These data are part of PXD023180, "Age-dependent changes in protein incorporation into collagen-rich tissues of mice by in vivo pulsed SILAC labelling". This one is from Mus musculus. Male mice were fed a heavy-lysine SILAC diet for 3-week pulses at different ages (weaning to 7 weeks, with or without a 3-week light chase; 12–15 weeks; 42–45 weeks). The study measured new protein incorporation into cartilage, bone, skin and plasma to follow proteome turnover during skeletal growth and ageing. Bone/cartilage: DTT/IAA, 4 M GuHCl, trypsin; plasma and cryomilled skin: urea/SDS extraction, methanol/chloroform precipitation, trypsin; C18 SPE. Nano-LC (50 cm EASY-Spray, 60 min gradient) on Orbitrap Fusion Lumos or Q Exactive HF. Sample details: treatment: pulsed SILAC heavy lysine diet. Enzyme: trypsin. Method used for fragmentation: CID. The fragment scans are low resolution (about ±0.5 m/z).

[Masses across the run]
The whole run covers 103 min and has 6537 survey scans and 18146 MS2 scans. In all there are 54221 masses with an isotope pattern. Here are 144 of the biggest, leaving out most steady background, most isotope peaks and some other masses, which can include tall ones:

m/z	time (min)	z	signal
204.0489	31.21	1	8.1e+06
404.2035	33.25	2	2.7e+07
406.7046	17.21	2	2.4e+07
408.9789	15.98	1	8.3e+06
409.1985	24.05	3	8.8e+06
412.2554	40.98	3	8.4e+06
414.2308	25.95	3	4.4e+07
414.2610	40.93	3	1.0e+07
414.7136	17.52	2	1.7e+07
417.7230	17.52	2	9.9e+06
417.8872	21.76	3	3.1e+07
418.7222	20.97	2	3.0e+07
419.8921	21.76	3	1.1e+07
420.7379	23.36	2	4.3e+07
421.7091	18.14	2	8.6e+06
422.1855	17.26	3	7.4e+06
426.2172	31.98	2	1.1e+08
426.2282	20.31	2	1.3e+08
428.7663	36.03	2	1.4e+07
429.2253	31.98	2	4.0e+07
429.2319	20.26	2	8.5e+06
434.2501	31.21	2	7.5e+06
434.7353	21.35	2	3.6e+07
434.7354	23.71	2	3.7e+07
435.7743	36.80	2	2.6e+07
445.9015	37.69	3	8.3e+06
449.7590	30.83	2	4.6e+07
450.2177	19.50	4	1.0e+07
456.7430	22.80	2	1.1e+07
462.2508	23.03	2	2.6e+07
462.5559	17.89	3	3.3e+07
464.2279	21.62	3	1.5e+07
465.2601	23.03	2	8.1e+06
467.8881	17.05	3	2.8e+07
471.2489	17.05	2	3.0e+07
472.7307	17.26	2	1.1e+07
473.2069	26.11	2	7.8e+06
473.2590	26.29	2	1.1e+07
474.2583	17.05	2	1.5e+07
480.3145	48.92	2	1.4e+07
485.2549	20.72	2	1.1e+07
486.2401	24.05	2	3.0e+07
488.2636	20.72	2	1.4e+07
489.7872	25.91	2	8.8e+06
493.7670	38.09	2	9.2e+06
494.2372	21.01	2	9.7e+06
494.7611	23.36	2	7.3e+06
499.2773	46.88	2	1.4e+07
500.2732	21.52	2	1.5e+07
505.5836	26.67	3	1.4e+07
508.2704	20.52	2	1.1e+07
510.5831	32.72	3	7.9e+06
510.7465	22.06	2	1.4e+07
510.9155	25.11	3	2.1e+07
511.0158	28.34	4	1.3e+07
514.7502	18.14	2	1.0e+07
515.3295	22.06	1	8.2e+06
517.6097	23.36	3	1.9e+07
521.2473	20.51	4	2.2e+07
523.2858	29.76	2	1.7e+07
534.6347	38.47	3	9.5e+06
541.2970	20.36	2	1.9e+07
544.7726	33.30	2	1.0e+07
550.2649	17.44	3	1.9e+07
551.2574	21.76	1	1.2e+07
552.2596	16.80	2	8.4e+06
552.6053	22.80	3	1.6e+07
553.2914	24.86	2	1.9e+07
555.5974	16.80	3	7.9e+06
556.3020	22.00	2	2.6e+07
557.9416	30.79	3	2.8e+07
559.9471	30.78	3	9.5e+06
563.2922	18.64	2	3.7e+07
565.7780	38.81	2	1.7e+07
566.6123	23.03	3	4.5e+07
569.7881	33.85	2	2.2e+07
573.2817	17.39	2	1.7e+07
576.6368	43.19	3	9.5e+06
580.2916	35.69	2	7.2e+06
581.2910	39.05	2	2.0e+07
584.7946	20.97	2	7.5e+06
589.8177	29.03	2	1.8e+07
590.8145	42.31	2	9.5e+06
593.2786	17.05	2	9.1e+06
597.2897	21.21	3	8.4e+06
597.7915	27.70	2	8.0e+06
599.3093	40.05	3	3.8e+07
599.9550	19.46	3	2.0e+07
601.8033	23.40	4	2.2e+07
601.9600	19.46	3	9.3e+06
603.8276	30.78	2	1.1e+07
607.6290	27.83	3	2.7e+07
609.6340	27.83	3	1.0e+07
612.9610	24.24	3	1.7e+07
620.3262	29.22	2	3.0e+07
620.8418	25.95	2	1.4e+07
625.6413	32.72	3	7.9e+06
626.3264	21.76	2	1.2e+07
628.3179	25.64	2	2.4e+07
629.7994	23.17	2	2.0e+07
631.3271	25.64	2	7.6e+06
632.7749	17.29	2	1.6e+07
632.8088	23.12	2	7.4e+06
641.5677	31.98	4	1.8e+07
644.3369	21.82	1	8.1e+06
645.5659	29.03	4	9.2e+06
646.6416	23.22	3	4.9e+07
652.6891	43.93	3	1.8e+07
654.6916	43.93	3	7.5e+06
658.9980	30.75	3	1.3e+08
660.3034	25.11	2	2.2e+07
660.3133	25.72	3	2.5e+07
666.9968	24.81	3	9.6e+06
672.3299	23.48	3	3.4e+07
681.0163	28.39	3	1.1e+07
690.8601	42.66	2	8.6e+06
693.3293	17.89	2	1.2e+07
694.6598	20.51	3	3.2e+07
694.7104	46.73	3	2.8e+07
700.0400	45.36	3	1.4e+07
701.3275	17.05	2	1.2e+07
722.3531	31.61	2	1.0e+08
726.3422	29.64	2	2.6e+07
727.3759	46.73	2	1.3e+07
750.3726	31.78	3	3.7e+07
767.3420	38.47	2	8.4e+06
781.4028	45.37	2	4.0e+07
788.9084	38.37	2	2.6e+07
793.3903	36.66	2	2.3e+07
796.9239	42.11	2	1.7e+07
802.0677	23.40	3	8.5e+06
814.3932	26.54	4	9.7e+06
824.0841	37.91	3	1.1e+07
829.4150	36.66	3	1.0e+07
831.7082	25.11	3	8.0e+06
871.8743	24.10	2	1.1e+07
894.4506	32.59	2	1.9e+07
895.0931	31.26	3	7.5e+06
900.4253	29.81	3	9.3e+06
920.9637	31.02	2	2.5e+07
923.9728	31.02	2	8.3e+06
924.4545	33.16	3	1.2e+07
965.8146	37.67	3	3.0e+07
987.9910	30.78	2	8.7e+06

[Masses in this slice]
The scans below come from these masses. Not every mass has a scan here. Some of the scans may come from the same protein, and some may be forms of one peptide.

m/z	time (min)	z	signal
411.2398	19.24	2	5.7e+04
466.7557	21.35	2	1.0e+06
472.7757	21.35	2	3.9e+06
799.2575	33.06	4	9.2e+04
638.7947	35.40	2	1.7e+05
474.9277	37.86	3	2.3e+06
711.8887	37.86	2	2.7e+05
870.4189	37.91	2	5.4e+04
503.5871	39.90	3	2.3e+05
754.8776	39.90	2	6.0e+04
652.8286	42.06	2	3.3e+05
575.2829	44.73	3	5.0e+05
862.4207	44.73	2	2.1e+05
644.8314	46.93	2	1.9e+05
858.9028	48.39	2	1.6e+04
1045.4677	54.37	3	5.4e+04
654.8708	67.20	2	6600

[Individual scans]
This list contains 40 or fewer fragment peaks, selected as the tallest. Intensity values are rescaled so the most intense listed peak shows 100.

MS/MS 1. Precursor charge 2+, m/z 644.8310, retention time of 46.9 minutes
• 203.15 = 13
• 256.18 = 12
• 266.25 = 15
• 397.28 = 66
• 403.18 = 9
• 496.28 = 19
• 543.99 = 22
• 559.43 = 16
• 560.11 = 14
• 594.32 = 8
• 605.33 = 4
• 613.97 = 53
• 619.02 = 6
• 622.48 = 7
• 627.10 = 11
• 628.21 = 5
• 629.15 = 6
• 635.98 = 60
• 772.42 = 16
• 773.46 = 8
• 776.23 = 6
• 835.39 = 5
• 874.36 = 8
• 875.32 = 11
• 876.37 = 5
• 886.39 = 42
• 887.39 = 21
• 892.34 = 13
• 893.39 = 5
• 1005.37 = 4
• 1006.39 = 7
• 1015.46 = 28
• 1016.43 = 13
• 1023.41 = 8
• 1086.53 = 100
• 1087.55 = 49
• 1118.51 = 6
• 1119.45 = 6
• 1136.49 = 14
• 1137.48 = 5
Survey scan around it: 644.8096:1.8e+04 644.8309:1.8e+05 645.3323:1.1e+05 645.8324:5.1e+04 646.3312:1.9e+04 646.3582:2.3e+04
Match: TTAENEFVMLK[+6.0201] (almost certain, 99%)
From: Keratin, type II cytoskeletal 5 (Krt5, Q922U2) (or a close relative)
Fragment ions:
• 203.15 = 13 = b2
• 256.18 = 12 = b3-H2O
• 266.25 = 15 = y2
• 397.28 = 66 = y3
• 403.18 = 9 = b4
• 496.28 = 19 = y4
• 543.99 = 22 = y9^2
• 559.43 = 16 = ?
• 560.11 = 14 = ?
• 594.32 = 8 = y10^2
• 605.33 = 4 = ?
• 613.97 = 53 = ?
• 619.02 = 6 = ?
• 622.48 = 7 = ?
• 627.10 = 11 = ?
• 628.21 = 5 = ?
• 629.15 = 6 = b6-NH3
• 635.98 = 60 = precursor-H2O^2
• 772.42 = 16 = y6
• 773.46 = 8 = y6 M+1
• 776.23 = 6 = b7-NH3
• 835.39 = 5 = ?
• 874.36 = 8 = b8-H2O
• 875.32 = 11 = b8-NH3
• 876.37 = 5 = b8-NH3 M+1
• 886.39 = 42 = y7
• 887.39 = 21 = y7 M+1
• 892.34 = 13 = b8
• 893.39 = 5 = b8 M+1
• 1005.37 = 4 = b9-H2O
• 1006.39 = 7 = b9-NH3
• 1015.46 = 28 = y8
• 1016.43 = 13 = y8 M+1
• 1023.41 = 8 = b9
• 1086.53 = 100 = y9
• 1087.55 = 49 = y9 M+1
• 1118.51 = 6 = b10-H2O
• 1119.45 = 6 = ?
• 1136.49 = 14 = b10
• 1137.48 = 5 = b10 M+1

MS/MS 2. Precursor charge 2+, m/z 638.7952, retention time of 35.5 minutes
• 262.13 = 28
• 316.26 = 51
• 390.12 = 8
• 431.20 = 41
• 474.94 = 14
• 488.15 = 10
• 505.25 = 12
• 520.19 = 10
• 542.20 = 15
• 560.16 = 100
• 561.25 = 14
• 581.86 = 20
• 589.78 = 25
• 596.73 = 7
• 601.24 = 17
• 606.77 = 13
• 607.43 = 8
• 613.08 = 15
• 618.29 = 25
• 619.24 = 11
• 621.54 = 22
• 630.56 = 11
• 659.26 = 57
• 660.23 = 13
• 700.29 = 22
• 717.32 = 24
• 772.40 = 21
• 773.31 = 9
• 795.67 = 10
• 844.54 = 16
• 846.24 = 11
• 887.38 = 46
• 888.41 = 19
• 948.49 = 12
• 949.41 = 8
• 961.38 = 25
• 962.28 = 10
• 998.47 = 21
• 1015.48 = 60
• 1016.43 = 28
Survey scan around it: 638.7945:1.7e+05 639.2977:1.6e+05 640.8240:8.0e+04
Match: NM[+15.9949]QDLVEDYK[+6.0201] (almost certain, 99%)
From: Keratin, type II cytoskeletal 5 (Krt5, Q922U2) (or a close relative)
Fragment ions:
• 262.13 = 28 = b2
• 316.26 = 51 = y2
• 390.12 = 8 = b3
• 431.20 = 41 = y3
• 474.94 = 14 = ?
• 488.15 = 10 = b4-NH3
• 505.25 = 12 = b4
• 520.19 = 10 = ?
• 542.20 = 15 = y4-H2O
• 560.16 = 100 = y4
• 561.25 = 14 = y4 M+1
• 581.86 = 20 = y9^2
• 589.78 = 25 = ?
• 596.73 = 7 = ?
• 601.24 = 17 = b5-NH3
• 606.77 = 13 = ?
• 607.43 = 8 = ?
• 613.08 = 15 = ?
• 618.29 = 25 = b5
• 619.24 = 11 = b5 M+1
• 621.54 = 22 = ?
• 630.56 = 11 = ?
• 659.26 = 57 = y5
• 660.23 = 13 = y5 M+1
• 700.29 = 22 = b6-NH3
• 717.32 = 24 = b6
• 772.40 = 21 = y6
• 773.31 = 9 = y6 M+1
• 795.67 = 10 = ?
• 844.54 = 16 = ?
• 846.24 = 11 = b7
• 887.38 = 46 = y7
• 888.41 = 19 = y7 M+1
• 948.49 = 12 = ?
• 949.41 = 8 = ?
• 961.38 = 25 = b8
• 962.28 = 10 = b8 M+1
• 998.47 = 21 = y8-NH3
• 1015.48 = 60 = y8
• 1016.43 = 28 = y8 M+1

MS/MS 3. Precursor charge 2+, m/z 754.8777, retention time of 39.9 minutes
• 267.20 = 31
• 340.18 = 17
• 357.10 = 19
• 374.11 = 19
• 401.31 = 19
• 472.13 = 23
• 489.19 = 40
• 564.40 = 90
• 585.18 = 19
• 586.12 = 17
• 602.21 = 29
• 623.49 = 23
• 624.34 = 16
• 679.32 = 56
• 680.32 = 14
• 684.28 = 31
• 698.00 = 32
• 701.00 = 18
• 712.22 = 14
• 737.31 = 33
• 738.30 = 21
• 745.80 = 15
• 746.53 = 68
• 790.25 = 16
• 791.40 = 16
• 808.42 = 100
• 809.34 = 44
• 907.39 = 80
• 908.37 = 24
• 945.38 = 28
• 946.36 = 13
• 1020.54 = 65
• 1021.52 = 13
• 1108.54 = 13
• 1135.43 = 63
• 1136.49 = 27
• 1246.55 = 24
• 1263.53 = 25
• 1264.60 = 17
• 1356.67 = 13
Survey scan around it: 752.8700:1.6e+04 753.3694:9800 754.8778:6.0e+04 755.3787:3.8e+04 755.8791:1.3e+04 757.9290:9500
Match: NMQDLVEDYK[+6.0201]NK[+6.0201] (almost certain, 99%)
From: Keratin, type II cytoskeletal 5 (Krt5, Q922U2) (or a close relative)
Fragment ions:
• 267.20 = 31 = y2
• 340.18 = 17 = ?
• 357.10 = 19 = b3-NH3
• 374.11 = 19 = b3
• 401.31 = 19 = y3
• 472.13 = 23 = b4-NH3
• 489.19 = 40 = b4
• 564.40 = 90 = y4
• 585.18 = 19 = b5-NH3
• 586.12 = 17 = ?
• 602.21 = 29 = b5
• 623.49 = 23 = y10-H2O^2
• 624.34 = 16 = ?
• 679.32 = 56 = y5
• 680.32 = 14 = y5 M+1
• 684.28 = 31 = b6-NH3
• 698.00 = 32 = y11^2
• 701.00 = 18 = ?
• 712.22 = 14 = ?
• 737.31 = 33 = ?
• 738.30 = 21 = ?
• 745.80 = 15 = precursor-H2O^2
• 746.53 = 68 = ?
• 790.25 = 16 = ?
• 791.40 = 16 = ?
• 808.42 = 100 = y6
• 809.34 = 44 = y6 M+1
• 907.39 = 80 = y7
• 908.37 = 24 = y7 M+1
• 945.38 = 28 = b8
• 946.36 = 13 = b8 M+1
• 1020.54 = 65 = y8
• 1021.52 = 13 = y8 M+1
• 1108.54 = 13 = b9
• 1135.43 = 63 = y9
• 1136.49 = 27 = y9 M+1
• 1246.55 = 24 = y10-NH3
• 1263.53 = 25 = y10
• 1264.60 = 17 = y10 M+1
• 1356.67 = 13 = b11

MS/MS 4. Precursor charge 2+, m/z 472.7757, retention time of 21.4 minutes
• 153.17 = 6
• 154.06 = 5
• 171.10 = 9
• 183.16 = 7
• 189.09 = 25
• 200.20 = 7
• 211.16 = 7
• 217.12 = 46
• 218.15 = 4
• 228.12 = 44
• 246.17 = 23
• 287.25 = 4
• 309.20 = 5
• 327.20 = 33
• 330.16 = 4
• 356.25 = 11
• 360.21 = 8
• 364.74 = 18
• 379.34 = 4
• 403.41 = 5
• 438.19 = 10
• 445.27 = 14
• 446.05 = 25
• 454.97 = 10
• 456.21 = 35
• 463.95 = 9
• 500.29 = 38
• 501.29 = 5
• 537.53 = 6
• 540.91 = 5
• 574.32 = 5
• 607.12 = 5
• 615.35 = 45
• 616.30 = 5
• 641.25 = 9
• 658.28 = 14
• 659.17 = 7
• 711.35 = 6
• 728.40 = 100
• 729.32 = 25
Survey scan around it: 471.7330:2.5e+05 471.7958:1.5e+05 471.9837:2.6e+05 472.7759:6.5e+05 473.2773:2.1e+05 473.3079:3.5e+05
Match: SEIDNVK[+6.0201]K[+6.0201] (almost certain, 99%)
From: Keratin, type II cytoskeletal 5 (Krt5, Q922U2) (or a close relative)
Fragment ions:
• 153.17 = 6 = y1
• 154.06 = 5 = ?
• 171.10 = 9 = ?
• 183.16 = 7 = ?
• 189.09 = 25 = a2
• 200.20 = 7 = ?
• 211.16 = 7 = ?
• 217.12 = 46 = b2
• 218.15 = 4 = ?
• 228.12 = 44 = ?
• 246.17 = 23 = ?
• 287.25 = 4 = y2
• 309.20 = 5 = ?
• 327.20 = 33 = ?
• 330.16 = 4 = b3
• 356.25 = 11 = ?
• 360.21 = 8 = ?
• 364.74 = 18 = y6^2
• 379.34 = 4 = ?
• 403.41 = 5 = ?
• 438.19 = 10 = ?
• 445.27 = 14 = b4
• 446.05 = 25 = ?
• 454.97 = 10 = ?
• 456.21 = 35 = ?
• 463.95 = 9 = precursor-H2O^2
• 500.29 = 38 = y4
• 501.29 = 5 = y4 M+1
• 537.53 = 6 = ?
• 540.91 = 5 = ?
• 574.32 = 5 = ?
• 607.12 = 5 = ?
• 615.35 = 45 = y5
• 616.30 = 5 = y5 M+1
• 641.25 = 9 = b6-NH3
• 658.28 = 14 = b6
• 659.17 = 7 = b6 M+1
• 711.35 = 6 = y6-NH3
• 728.40 = 100 = y6
• 729.32 = 25 = y6 M+1

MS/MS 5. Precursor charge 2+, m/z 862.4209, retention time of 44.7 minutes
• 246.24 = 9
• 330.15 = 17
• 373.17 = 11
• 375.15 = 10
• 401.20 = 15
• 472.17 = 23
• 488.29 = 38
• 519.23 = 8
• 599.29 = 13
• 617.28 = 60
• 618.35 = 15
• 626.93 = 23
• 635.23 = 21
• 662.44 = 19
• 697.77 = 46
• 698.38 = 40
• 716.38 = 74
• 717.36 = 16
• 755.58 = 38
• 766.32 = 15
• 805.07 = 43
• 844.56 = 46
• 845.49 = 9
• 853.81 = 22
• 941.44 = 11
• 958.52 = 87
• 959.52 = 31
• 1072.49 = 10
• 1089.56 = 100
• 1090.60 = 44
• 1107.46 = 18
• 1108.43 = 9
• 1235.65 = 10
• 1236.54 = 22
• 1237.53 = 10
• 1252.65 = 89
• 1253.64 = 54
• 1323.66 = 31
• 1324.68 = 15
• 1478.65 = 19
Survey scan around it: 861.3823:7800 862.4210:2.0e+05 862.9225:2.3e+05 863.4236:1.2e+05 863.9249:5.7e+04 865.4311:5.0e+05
Match: DVDAAYMNKVELEAR (almost certain, 99%)
From: Keratin, type II cytoskeletal 5 (Krt5, Q922U2) (or a close relative)
Fragment ions:
• 246.24 = 9 = y2
• 330.15 = 17 = b3
• 373.17 = 11 = a4
• 375.15 = 10 = y3
• 401.20 = 15 = b4
• 472.17 = 23 = b5
• 488.29 = 38 = y4
• 519.23 = 8 = ?
• 599.29 = 13 = y5-H2O
• 617.28 = 60 = y5
• 618.35 = 15 = y5 M+1
• 626.93 = 23 = y10^2
• 635.23 = 21 = b6
• 662.44 = 19 = y11^2
• 697.77 = 46 = y12^2
• 698.38 = 40 = ?
• 716.38 = 74 = y6
• 717.36 = 16 = y6 M+1
• 755.58 = 38 = y13^2
• 766.32 = 15 = b7
• 805.07 = 43 = y14^2
• 844.56 = 46 = y7
• 845.49 = 9 = y7 M+1
• 853.81 = 22 = ?
• 941.44 = 11 = y8-NH3
• 958.52 = 87 = y8
• 959.52 = 31 = y8 M+1
• 1072.49 = 10 = y9-NH3
• 1089.56 = 100 = y9
• 1090.60 = 44 = y9 M+1
• 1107.46 = 18 = b10
• 1108.43 = 9 = b10 M+1
• 1235.65 = 10 = y10-NH3
• 1236.54 = 22 = b11
• 1237.53 = 10 = b11 M+1
• 1252.65 = 89 = y10
• 1253.64 = 54 = y10 M+1
• 1323.66 = 31 = y11
• 1324.68 = 15 = y11 M+1
• 1478.65 = 19 = b13

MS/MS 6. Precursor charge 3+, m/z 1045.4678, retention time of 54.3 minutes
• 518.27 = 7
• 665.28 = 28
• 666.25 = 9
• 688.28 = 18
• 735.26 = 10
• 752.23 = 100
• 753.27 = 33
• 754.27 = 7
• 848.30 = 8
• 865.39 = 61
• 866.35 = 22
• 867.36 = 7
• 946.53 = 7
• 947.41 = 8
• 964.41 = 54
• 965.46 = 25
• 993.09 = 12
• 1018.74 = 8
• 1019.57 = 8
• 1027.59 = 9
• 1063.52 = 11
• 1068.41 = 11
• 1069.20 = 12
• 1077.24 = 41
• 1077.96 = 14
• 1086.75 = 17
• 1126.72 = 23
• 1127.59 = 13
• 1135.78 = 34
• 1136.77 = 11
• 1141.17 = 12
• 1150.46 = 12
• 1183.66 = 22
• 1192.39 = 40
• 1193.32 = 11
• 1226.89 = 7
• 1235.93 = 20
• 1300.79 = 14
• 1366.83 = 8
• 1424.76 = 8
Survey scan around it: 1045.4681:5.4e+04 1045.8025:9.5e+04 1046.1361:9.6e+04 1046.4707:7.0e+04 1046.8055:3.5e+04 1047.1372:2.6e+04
Match: MFFDAELSQM[+15.9949]QTHVSDTSVVLSM[+15.9949]DNNR (less likely, 35%); or something else (more likely than not, 65%)
From: Keratin, type II cytoskeletal 5 (Krt5, Q922U2) (or a close relative), if the peptide is right
Fragment ions:
• 518.27 = 7 = y4
• 665.28 = 28 = y5
• 666.25 = 9 = y5 M+1
• 688.28 = 18 = ?
• 735.26 = 10 = y6-NH3
• 752.23 = 100 = y6
• 753.27 = 33 = y6 M+1
• 754.27 = 7 = ?
• 848.30 = 8 = y7-NH3
• 865.39 = 61 = y7
• 866.35 = 22 = y7 M+1
• 867.36 = 7 = ?
• 946.53 = 7 = y8-H2O
• 947.41 = 8 = y8-NH3
• 964.41 = 54 = y8
• 965.46 = 25 = y8 M+1
• 993.09 = 12 = b17^2
• 1018.74 = 8 = ?
• 1019.57 = 8 = ?
• 1027.59 = 9 = b18-H2O^2
• 1063.52 = 11 = y9
• 1068.41 = 11 = ?
• 1069.20 = 12 = ?
• 1077.24 = 41 = ?
• 1077.96 = 14 = ?
• 1086.75 = 17 = ?
• 1126.72 = 23 = b20-H2O^2
• 1127.59 = 13 = ?
• 1135.78 = 34 = b20^2
• 1136.77 = 11 = ?
• 1141.17 = 12 = y20^2
• 1150.46 = 12 = y10
• 1183.66 = 22 = ?
• 1192.39 = 40 = b21^2
• 1193.32 = 11 = ?
• 1226.89 = 7 = ?
• 1235.93 = 20 = b22^2
• 1300.79 = 14 = ?
• 1366.83 = 8 = b24^2
• 1424.76 = 8 = ?

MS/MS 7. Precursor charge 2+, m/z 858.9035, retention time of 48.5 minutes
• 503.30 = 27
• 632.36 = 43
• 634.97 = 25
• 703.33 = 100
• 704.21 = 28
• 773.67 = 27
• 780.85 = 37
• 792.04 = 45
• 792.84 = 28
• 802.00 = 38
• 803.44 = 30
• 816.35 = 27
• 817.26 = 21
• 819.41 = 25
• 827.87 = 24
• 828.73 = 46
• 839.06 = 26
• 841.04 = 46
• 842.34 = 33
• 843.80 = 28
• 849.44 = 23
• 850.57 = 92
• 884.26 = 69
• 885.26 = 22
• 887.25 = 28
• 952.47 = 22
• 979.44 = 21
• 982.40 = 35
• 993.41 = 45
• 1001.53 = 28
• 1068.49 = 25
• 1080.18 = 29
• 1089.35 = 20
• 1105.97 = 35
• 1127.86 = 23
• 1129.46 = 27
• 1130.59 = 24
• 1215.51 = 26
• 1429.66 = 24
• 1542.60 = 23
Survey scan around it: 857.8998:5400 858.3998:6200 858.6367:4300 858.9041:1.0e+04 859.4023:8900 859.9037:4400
Match: QC[+57.0215]AN[+0.9840]LQNAIAEAEQR (about even, 50%); or QC[+57.0215]ANLQ[+0.9840]NAIAEAEQR (about even, 40%); or Q[+0.9840]C[+57.0215]ANLQNAIAEAEQR (less likely, 10%)
The peaks do not settle the modification site.
From: Keratin, type II cytoskeletal 5 (Krt5, Q922U2) (or a close relative)
Fragment ions for the first candidate:
• 503.30 = 27 = y4
• 632.36 = 43 = y5
• 634.97 = 25 = ?
• 703.33 = 100 = y6
• 704.21 = 28 = y6 M+1
• 773.67 = 27 = ?
• 780.85 = 37 = ?
• 792.04 = 45 = ?
• 792.84 = 28 = ?
• 802.00 = 38 = ?
• 803.44 = 30 = ?
• 816.35 = 27 = y7
• 817.26 = 21 = ?
• 819.41 = 25 = ?
• 827.87 = 24 = ?
• 828.73 = 46 = ?
• 839.06 = 26 = ?
• 841.04 = 46 = ?
• 842.34 = 33 = ?
• 843.80 = 28 = ?
• 849.44 = 23 = ?
• 850.57 = 92 = ?
• 884.26 = 69 = ?
• 885.26 = 22 = ?
• 887.25 = 28 = y8
• 952.47 = 22 = ?
• 979.44 = 21 = ?
• 982.40 = 35 = ?
• 993.41 = 45 = ?
• 1001.53 = 28 = y9
• 1068.49 = 25 = b10-NH3
• 1080.18 = 29 = ?
• 1089.35 = 20 = ?
• 1105.97 = 35 = ?
• 1127.86 = 23 = ?
• 1129.46 = 27 = y10
• 1130.59 = 24 = y10 M+1
• 1215.51 = 26 = ?
• 1429.66 = 24 = ?
• 1542.60 = 23 = b14

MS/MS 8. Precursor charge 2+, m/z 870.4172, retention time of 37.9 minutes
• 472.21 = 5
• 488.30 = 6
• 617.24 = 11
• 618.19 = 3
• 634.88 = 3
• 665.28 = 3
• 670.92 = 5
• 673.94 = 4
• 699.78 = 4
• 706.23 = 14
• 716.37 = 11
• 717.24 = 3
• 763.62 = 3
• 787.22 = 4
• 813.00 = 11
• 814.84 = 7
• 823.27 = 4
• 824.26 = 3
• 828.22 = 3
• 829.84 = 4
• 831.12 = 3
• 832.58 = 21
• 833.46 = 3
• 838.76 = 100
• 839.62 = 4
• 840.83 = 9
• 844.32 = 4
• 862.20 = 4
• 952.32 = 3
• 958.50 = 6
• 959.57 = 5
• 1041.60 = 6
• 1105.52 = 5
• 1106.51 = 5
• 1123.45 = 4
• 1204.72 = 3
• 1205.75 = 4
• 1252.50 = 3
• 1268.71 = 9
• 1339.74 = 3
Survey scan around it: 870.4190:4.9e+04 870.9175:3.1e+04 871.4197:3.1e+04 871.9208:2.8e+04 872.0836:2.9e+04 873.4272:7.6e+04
Relative to scan 5, this peptide measures about 15.99 Da heavier. Shared peaks include that scan's b5, y4, y6 and y8. Shifted by that mass, divided by the ion's charge: that scan's b10 to 1123.45, b11 to 1252.50, y10 to 1268.71, y10^2 to 634.88, y11 to 1339.74.
Match: DVDAAYM[+15.9949]NKVELEAR (almost certain, 99%)
From: Keratin, type II cytoskeletal 5 (Krt5, Q922U2) (or a close relative)
Fragment ions:
• 472.21 = 5 = b5
• 488.30 = 6 = y4
• 617.24 = 11 = b6-H2O or y5
• 618.19 = 3 = ?
• 634.88 = 3 = y10^2
• 665.28 = 3 = ?
• 670.92 = 5 = ?
• 673.94 = 4 = ?
• 699.78 = 4 = ?
• 706.23 = 14 = y12^2
• 716.37 = 11 = y6
• 717.24 = 3 = y6 M+1
• 763.62 = 3 = ?
• 787.22 = 4 = ?
• 813.00 = 11 = y14^2
• 814.84 = 7 = ?
• 823.27 = 4 = ?
• 824.26 = 3 = ?
• 828.22 = 3 = ?
• 829.84 = 4 = ?
• 831.12 = 3 = ?
• 832.58 = 21 = ?
• 833.46 = 3 = ?
• 838.76 = 100 = ?
• 839.62 = 4 = ?
• 840.83 = 9 = ?
• 844.32 = 4 = ?
• 862.20 = 4 = ?
• 952.32 = 3 = ?
• 958.50 = 6 = y8
• 959.57 = 5 = ?
• 1041.60 = 6 = ?
• 1105.52 = 5 = ?
• 1106.51 = 5 = b10-NH3
• 1123.45 = 4 = b10
• 1204.72 = 3 = ?
• 1205.75 = 4 = ?
• 1252.50 = 3 = b11
• 1268.71 = 9 = y10
• 1339.74 = 3 = y11

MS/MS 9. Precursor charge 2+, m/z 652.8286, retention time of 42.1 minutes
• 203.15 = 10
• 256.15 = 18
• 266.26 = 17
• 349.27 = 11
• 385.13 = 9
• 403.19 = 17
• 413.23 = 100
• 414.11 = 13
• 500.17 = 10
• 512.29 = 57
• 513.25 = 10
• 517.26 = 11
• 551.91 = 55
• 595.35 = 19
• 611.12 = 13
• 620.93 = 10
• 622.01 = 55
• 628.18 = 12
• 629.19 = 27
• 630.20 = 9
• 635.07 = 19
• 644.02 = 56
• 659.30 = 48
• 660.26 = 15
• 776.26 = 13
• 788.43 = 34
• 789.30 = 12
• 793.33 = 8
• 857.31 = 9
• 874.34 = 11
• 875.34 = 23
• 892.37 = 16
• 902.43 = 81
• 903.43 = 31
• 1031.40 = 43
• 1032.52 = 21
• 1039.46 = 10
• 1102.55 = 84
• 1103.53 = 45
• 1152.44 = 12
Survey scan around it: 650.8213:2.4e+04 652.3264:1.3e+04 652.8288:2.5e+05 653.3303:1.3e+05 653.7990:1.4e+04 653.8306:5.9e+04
Against scan 1, the neutral mass is about 16.00 Da heavier. Shared peaks include scan 1's b2, b4, b8 and y2. Shifted by that mass: scan 1's b9 to 1039.46, b10 to 1152.44, y3 to 413.23, y4 to 512.29, y6 to 788.43.
Match: TTAENEFVM[+15.9949]LK[+6.0201] (almost certain, 99%)
From: Keratin, type II cytoskeletal 5 (Krt5, Q922U2) (or a close relative)
Fragment ions:
• 203.15 = 10 = b2
• 256.15 = 18 = b3-H2O
• 266.26 = 17 = y2
• 349.27 = 11 = ?
• 385.13 = 9 = b4-H2O
• 403.19 = 17 = b4
• 413.23 = 100 = y3
• 414.11 = 13 = y3 M+1
• 500.17 = 10 = b5-NH3
• 512.29 = 57 = y4
• 513.25 = 10 = y4 M+1
• 517.26 = 11 = b5
• 551.91 = 55 = y9^2
• 595.35 = 19 = ?
• 611.12 = 13 = ?
• 620.93 = 10 = ?
• 622.01 = 55 = ?
• 628.18 = 12 = b6-H2O
• 629.19 = 27 = b6-NH3
• 630.20 = 9 = b6-NH3 M+1
• 635.07 = 19 = ?
• 644.02 = 56 = precursor-H2O^2
• 659.30 = 48 = y5
• 660.26 = 15 = y5 M+1
• 776.26 = 13 = b7-NH3
• 788.43 = 34 = y6
• 789.30 = 12 = y6 M+1
• 793.33 = 8 = b7
• 857.31 = 9 = ?
• 874.34 = 11 = b8-H2O
• 875.34 = 23 = b8-NH3
• 892.37 = 16 = b8
• 902.43 = 81 = y7
• 903.43 = 31 = y7 M+1
• 1031.40 = 43 = y8
• 1032.52 = 21 = y8 M+1
• 1039.46 = 10 = b9
• 1102.55 = 84 = y9
• 1103.53 = 45 = y9 M+1
• 1152.44 = 12 = b10

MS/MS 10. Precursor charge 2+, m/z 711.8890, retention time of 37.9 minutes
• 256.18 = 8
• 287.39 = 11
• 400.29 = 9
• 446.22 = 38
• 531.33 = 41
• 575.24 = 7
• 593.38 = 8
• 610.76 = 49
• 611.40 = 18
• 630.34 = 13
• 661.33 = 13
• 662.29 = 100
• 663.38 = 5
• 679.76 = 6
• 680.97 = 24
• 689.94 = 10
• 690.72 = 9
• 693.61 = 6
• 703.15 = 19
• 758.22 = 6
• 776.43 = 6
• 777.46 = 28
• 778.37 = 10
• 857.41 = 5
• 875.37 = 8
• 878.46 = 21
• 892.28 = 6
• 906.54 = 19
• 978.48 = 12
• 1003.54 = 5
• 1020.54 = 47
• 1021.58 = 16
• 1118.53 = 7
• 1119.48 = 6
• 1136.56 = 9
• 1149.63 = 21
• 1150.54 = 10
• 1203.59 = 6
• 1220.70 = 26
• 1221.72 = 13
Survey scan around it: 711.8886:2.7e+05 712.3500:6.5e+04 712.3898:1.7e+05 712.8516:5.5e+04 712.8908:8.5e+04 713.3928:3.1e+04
Against scan 1, the neutral mass is about 134.12 Da heavier. Recurring here: that scan's b8 and b10. Moved by the same mass: that scan's y2 to 400.29 (y3 here), y3 to 531.33 (y4 here), y4 to 630.34 (y5 here), y6 to 906.54 (y7 here), y7 to 1020.54 (y8 here).
Match: TTAENEFVMLK[+6.0201]K[+6.0201] (almost certain, 99%)
From: Keratin, type II cytoskeletal 5 (Krt5, Q922U2) (or a close relative)
Fragment ions:
• 256.18 = 8 = b3-H2O
• 287.39 = 11 = y2
• 400.29 = 9 = y3
• 446.22 = 38 = ?
• 531.33 = 41 = y4
• 575.24 = 7 = y9^2
• 593.38 = 8 = ?
• 610.76 = 49 = y10^2
• 611.40 = 18 = ?
• 630.34 = 13 = y5
• 661.33 = 13 = y11^2
• 662.29 = 100 = ?
• 663.38 = 5 = ?
• 679.76 = 6 = ?
• 680.97 = 24 = ?
• 689.94 = 10 = ?
• 690.72 = 9 = ?
• 693.61 = 6 = ?
• 703.15 = 19 = precursor-H2O^2
• 758.22 = 6 = ?
• 776.43 = 6 = b7-NH3
• 777.46 = 28 = y6
• 778.37 = 10 = y6 M+1
• 857.41 = 5 = ?
• 875.37 = 8 = b8-NH3
• 878.46 = 21 = ?
• 892.28 = 6 = b8
• 906.54 = 19 = y7
• 978.48 = 12 = ?
• 1003.54 = 5 = y8-NH3
• 1020.54 = 47 = y8
• 1021.58 = 16 = y8 M+1
• 1118.53 = 7 = b10-H2O
• 1119.48 = 6 = ?
• 1136.56 = 9 = b10
• 1149.63 = 21 = y9
• 1150.54 = 10 = y9 M+1
• 1203.59 = 6 = y10-NH3
• 1220.70 = 26 = y10
• 1221.72 = 13 = y10 M+1

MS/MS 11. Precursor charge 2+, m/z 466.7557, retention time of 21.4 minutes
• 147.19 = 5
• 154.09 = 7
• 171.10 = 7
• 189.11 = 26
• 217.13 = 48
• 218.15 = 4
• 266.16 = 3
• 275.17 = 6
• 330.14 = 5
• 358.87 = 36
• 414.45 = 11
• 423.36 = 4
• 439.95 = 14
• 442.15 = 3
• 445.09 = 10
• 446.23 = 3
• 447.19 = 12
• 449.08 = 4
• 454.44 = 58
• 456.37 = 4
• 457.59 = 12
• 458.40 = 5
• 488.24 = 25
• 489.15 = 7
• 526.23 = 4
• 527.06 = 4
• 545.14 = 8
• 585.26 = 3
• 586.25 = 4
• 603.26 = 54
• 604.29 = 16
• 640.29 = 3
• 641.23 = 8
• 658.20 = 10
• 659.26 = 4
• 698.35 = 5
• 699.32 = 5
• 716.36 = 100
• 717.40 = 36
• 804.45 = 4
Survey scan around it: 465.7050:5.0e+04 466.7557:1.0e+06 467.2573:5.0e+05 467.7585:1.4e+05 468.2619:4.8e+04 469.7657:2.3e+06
Relative to scan 4, this peptide measures about 12.04 Da lighter. The peaks in common include that scan's b2, b3, b4 and b6. Shifted by that mass, divided by the ion's charge: that scan's y2 to 275.17, y4 to 488.24, y5 to 603.26, y6 to 716.36, y6^2 to 358.87.
Match: SEIDNVKK (almost certain, 99%)
From: Keratin, type II cytoskeletal 5 (Krt5, Q922U2) (or a close relative)
Fragment ions:
• 147.19 = 5 = y1
• 154.09 = 7 = ?
• 171.10 = 7 = ?
• 189.11 = 26 = a2
• 217.13 = 48 = b2
• 218.15 = 4 = ?
• 266.16 = 3 = ?
• 275.17 = 6 = y2
• 330.14 = 5 = b3
• 358.87 = 36 = y6^2
• 414.45 = 11 = y7-H2O^2
• 423.36 = 4 = y7^2
• 439.95 = 14 = ?
• 442.15 = 3 = ?
• 445.09 = 10 = b4
• 446.23 = 3 = b4 M+1
• 447.19 = 12 = ?
• 449.08 = 4 = ?
• 454.44 = 58 = ?
• 456.37 = 4 = ?
• 457.59 = 12 = precursor-H2O^2
• 458.40 = 5 = ?
• 488.24 = 25 = y4
• 489.15 = 7 = y4 M+1
• 526.23 = 4 = ?
• 527.06 = 4 = ?
• 545.14 = 8 = ?
• 585.26 = 3 = y5-H2O
• 586.25 = 4 = y5-NH3
• 603.26 = 54 = y5
• 604.29 = 16 = y5 M+1
• 640.29 = 3 = b6-H2O
• 641.23 = 8 = b6-NH3
• 658.20 = 10 = b6
• 659.26 = 4 = b6 M+1
• 698.35 = 5 = y6-H2O
• 699.32 = 5 = y6-NH3
• 716.36 = 100 = y6
• 717.40 = 36 = y6 M+1
• 804.45 = 4 = ?

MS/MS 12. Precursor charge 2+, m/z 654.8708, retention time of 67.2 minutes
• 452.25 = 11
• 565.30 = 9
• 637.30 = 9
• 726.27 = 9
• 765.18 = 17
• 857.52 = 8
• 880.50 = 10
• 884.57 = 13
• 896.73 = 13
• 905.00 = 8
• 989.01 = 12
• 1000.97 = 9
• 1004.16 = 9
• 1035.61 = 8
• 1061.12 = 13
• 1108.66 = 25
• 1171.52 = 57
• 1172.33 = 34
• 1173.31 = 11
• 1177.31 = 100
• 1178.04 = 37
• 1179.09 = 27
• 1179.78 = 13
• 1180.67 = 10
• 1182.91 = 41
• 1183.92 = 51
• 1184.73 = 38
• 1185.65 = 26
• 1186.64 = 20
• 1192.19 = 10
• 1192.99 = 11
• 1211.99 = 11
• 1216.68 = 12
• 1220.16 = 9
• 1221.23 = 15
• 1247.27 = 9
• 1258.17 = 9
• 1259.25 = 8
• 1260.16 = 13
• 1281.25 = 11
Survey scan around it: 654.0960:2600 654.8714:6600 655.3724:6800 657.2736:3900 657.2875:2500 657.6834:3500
Match: SLDLDSIIAEVK[+6.0201] (more likely than not, 70%); or something else (less likely, 30%)
From: Keratin, type II cytoskeletal 5 (Krt5, Q922U2) (or a close relative), if the peptide is right
Fragment ions:
• 452.25 = 11 = y4
• 565.30 = 9 = y5
• 637.30 = 9 = ?
• 726.27 = 9 = b7-H2O
• 765.18 = 17 = y7
• 857.52 = 8 = b8
• 880.50 = 10 = y8
• 884.57 = 13 = ?
• 896.73 = 13 = ?
• 905.00 = 8 = ?
• 989.01 = 12 = ?
• 1000.97 = 9 = ?
• 1004.16 = 9 = ?
• 1035.61 = 8 = ?
• 1061.12 = 13 = ?
• 1108.66 = 25 = y10
• 1171.52 = 57 = ?
• 1172.33 = 34 = ?
• 1173.31 = 11 = ?
• 1177.31 = 100 = ?
• 1178.04 = 37 = ?
• 1179.09 = 27 = ?
• 1179.78 = 13 = ?
• 1180.67 = 10 = ?
• 1182.91 = 41 = ?
• 1183.92 = 51 = ?
• 1184.73 = 38 = ?
• 1185.65 = 26 = ?
• 1186.64 = 20 = ?
• 1192.19 = 10 = ?
• 1192.99 = 11 = ?
• 1211.99 = 11 = ?
• 1216.68 = 12 = ?
• 1220.16 = 9 = ?
• 1221.23 = 15 = ?
• 1247.27 = 9 = ?
• 1258.17 = 9 = ?
• 1259.25 = 8 = ?
• 1260.16 = 13 = ?
• 1281.25 = 11 = ?

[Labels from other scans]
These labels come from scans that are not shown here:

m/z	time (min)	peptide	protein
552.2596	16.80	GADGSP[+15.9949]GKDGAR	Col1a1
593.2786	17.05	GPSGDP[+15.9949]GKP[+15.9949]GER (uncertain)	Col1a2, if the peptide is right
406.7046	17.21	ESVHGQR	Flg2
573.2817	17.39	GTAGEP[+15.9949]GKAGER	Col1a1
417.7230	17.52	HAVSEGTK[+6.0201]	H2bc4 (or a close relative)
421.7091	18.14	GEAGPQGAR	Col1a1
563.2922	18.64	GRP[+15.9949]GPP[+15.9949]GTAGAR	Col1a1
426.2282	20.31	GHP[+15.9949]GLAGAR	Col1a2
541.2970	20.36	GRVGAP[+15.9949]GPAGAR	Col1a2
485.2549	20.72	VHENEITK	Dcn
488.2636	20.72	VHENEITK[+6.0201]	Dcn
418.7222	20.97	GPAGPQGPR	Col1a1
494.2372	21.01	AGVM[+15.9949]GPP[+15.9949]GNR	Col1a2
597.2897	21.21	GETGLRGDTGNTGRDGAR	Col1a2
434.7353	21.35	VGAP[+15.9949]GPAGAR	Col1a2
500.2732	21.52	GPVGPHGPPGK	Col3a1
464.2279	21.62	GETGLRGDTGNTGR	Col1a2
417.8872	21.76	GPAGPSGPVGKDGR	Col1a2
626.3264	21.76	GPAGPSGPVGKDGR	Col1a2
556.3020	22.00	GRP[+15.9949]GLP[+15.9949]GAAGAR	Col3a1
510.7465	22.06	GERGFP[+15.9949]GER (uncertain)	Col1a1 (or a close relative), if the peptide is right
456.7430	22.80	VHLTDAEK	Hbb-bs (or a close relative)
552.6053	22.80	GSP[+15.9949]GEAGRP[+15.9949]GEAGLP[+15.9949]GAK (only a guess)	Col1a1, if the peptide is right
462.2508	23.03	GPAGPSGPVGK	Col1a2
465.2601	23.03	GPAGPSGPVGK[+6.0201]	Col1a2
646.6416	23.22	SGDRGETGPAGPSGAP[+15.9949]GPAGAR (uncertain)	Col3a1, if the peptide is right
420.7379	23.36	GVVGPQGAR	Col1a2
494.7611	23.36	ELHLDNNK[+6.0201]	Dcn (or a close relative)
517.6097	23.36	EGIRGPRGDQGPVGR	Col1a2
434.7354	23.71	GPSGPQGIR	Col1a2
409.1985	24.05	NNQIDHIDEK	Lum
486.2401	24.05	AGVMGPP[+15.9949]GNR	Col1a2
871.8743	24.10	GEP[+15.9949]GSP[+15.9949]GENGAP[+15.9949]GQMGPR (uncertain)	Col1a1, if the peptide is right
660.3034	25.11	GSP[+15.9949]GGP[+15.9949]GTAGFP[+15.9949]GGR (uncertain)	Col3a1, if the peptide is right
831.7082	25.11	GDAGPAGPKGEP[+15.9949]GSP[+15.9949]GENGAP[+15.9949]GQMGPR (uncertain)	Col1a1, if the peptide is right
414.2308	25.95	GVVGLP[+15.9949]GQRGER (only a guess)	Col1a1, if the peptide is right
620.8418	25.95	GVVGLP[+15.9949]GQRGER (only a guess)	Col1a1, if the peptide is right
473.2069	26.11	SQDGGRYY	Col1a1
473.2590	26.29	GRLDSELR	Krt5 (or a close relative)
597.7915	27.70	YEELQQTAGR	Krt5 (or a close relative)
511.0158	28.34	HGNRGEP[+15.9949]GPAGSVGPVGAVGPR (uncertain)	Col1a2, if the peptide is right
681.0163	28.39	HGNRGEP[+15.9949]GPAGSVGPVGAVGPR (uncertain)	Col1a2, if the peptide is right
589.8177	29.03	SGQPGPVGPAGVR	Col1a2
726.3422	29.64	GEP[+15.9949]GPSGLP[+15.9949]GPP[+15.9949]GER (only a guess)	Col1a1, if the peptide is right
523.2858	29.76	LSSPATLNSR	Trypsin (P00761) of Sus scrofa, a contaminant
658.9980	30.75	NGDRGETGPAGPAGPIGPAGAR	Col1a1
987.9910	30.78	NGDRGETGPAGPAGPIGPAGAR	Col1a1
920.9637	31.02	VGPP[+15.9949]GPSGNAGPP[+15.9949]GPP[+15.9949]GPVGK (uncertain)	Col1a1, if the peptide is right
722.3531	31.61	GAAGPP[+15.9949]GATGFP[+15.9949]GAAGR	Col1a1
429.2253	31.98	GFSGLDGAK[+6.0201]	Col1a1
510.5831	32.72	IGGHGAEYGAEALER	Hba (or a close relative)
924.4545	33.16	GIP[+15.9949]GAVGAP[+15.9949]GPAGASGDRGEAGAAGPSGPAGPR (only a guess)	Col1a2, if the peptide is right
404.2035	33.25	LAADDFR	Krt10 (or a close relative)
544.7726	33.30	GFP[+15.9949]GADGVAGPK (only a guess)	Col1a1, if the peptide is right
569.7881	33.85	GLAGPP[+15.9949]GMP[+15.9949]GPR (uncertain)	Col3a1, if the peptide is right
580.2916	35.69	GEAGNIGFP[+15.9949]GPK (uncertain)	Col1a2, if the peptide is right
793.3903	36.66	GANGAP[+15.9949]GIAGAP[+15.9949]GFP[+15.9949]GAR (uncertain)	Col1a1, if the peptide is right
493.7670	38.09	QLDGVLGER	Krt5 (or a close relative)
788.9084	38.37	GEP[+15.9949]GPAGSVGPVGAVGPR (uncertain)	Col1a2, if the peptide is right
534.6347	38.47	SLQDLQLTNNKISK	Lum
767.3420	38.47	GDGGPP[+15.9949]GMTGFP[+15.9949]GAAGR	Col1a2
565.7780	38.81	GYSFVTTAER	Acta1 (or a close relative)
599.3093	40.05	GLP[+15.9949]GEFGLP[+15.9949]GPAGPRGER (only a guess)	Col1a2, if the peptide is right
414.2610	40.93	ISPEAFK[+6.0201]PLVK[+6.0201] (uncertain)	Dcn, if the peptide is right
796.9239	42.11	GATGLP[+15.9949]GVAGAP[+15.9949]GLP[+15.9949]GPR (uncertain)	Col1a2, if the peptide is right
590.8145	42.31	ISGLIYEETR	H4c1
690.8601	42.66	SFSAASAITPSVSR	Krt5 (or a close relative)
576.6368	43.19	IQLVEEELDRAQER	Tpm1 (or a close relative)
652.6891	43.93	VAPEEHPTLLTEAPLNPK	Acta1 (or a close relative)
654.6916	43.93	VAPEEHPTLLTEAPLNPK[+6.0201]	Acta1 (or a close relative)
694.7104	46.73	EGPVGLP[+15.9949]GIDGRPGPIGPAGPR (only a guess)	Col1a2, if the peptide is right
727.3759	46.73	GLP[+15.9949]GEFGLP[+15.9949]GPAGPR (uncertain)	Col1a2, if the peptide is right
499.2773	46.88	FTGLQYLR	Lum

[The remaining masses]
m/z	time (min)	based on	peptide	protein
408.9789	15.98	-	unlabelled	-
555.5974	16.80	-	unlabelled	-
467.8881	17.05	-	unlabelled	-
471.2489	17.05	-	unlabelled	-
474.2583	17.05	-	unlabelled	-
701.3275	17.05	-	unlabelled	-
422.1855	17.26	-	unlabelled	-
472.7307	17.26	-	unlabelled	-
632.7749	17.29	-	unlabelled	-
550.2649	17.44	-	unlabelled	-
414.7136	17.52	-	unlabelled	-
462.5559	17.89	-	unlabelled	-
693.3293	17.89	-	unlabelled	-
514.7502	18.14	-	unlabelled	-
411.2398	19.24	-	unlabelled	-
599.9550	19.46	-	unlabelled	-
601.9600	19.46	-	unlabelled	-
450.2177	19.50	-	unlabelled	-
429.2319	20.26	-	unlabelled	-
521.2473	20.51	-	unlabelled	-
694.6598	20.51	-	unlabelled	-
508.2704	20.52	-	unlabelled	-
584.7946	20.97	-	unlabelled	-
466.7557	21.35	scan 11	SEIDNVKK	Krt5 (or a close relative)
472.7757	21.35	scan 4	SEIDNVK[+6.0201]K[+6.0201]	Krt5 (or a close relative)
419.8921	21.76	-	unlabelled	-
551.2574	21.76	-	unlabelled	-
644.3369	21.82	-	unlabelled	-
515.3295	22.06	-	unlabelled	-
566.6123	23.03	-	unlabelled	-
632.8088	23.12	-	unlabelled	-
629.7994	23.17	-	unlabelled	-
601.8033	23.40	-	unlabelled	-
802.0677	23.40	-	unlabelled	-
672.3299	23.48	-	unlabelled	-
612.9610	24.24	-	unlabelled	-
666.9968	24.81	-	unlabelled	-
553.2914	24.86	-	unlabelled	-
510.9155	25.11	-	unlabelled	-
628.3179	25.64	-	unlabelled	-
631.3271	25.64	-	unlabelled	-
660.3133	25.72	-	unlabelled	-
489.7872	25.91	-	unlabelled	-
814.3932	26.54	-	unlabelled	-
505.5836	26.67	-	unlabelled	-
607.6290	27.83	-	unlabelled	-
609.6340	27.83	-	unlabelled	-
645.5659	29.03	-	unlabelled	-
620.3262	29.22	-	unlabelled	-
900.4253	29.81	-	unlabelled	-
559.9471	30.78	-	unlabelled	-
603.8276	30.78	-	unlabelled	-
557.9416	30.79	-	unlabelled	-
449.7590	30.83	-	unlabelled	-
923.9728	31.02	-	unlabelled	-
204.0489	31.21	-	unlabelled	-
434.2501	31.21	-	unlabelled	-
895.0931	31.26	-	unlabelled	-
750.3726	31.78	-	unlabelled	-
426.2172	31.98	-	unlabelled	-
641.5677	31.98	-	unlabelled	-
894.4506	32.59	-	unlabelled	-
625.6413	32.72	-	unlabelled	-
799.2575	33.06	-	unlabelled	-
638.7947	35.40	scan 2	NM[+15.9949]QDLVEDYK[+6.0201]	Krt5 (or a close relative)
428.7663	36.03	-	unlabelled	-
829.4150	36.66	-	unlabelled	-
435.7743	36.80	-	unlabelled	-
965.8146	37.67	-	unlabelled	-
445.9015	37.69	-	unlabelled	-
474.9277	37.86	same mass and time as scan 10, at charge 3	TTAENEFVMLK[+6.0201]K[+6.0201]	Krt5 (or a close relative)
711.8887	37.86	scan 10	TTAENEFVMLK[+6.0201]K[+6.0201]	Krt5 (or a close relative)
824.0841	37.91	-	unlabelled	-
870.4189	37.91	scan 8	DVDAAYM[+15.9949]NKVELEAR	Krt5 (or a close relative)
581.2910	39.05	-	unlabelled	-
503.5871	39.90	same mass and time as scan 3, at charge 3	NMQDLVEDYK[+6.0201]NK[+6.0201]	Krt5 (or a close relative)
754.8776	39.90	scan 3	NMQDLVEDYK[+6.0201]NK[+6.0201]	Krt5 (or a close relative)
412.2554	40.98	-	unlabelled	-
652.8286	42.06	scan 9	TTAENEFVM[+15.9949]LK[+6.0201]	Krt5 (or a close relative)
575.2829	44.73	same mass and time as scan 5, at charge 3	DVDAAYMNKVELEAR	Krt5 (or a close relative)
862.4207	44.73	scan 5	DVDAAYMNKVELEAR	Krt5 (or a close relative)
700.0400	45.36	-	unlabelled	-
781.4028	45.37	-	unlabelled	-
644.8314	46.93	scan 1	TTAENEFVMLK[+6.0201]	Krt5 (or a close relative)
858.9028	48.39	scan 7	QC[+57.0215]AN[+0.9840]LQNAIAEAEQR (site uncertain)	Krt5 (or a close relative)
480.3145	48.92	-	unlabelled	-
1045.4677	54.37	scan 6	MFFDAELSQM[+15.9949]QTHVSDTSVVLSM[+15.9949]DNNR (only a guess)	Krt5 (or a close relative), if the peptide is right
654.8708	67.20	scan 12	SLDLDSIIAEVK[+6.0201] (uncertain)	Krt5 (or a close relative), if the peptide is right

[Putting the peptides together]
- Scans 1, 2, 3, 4, 5, 7, 8, 9, 10 and 11: 7 peptides of Keratin, type II cytoskeletal 5 (Krt5, Q922U2). These scans cover residues 240-251, 260-286 and 392-414 of its 580 residues. Scans 6 and 12 may belong here too.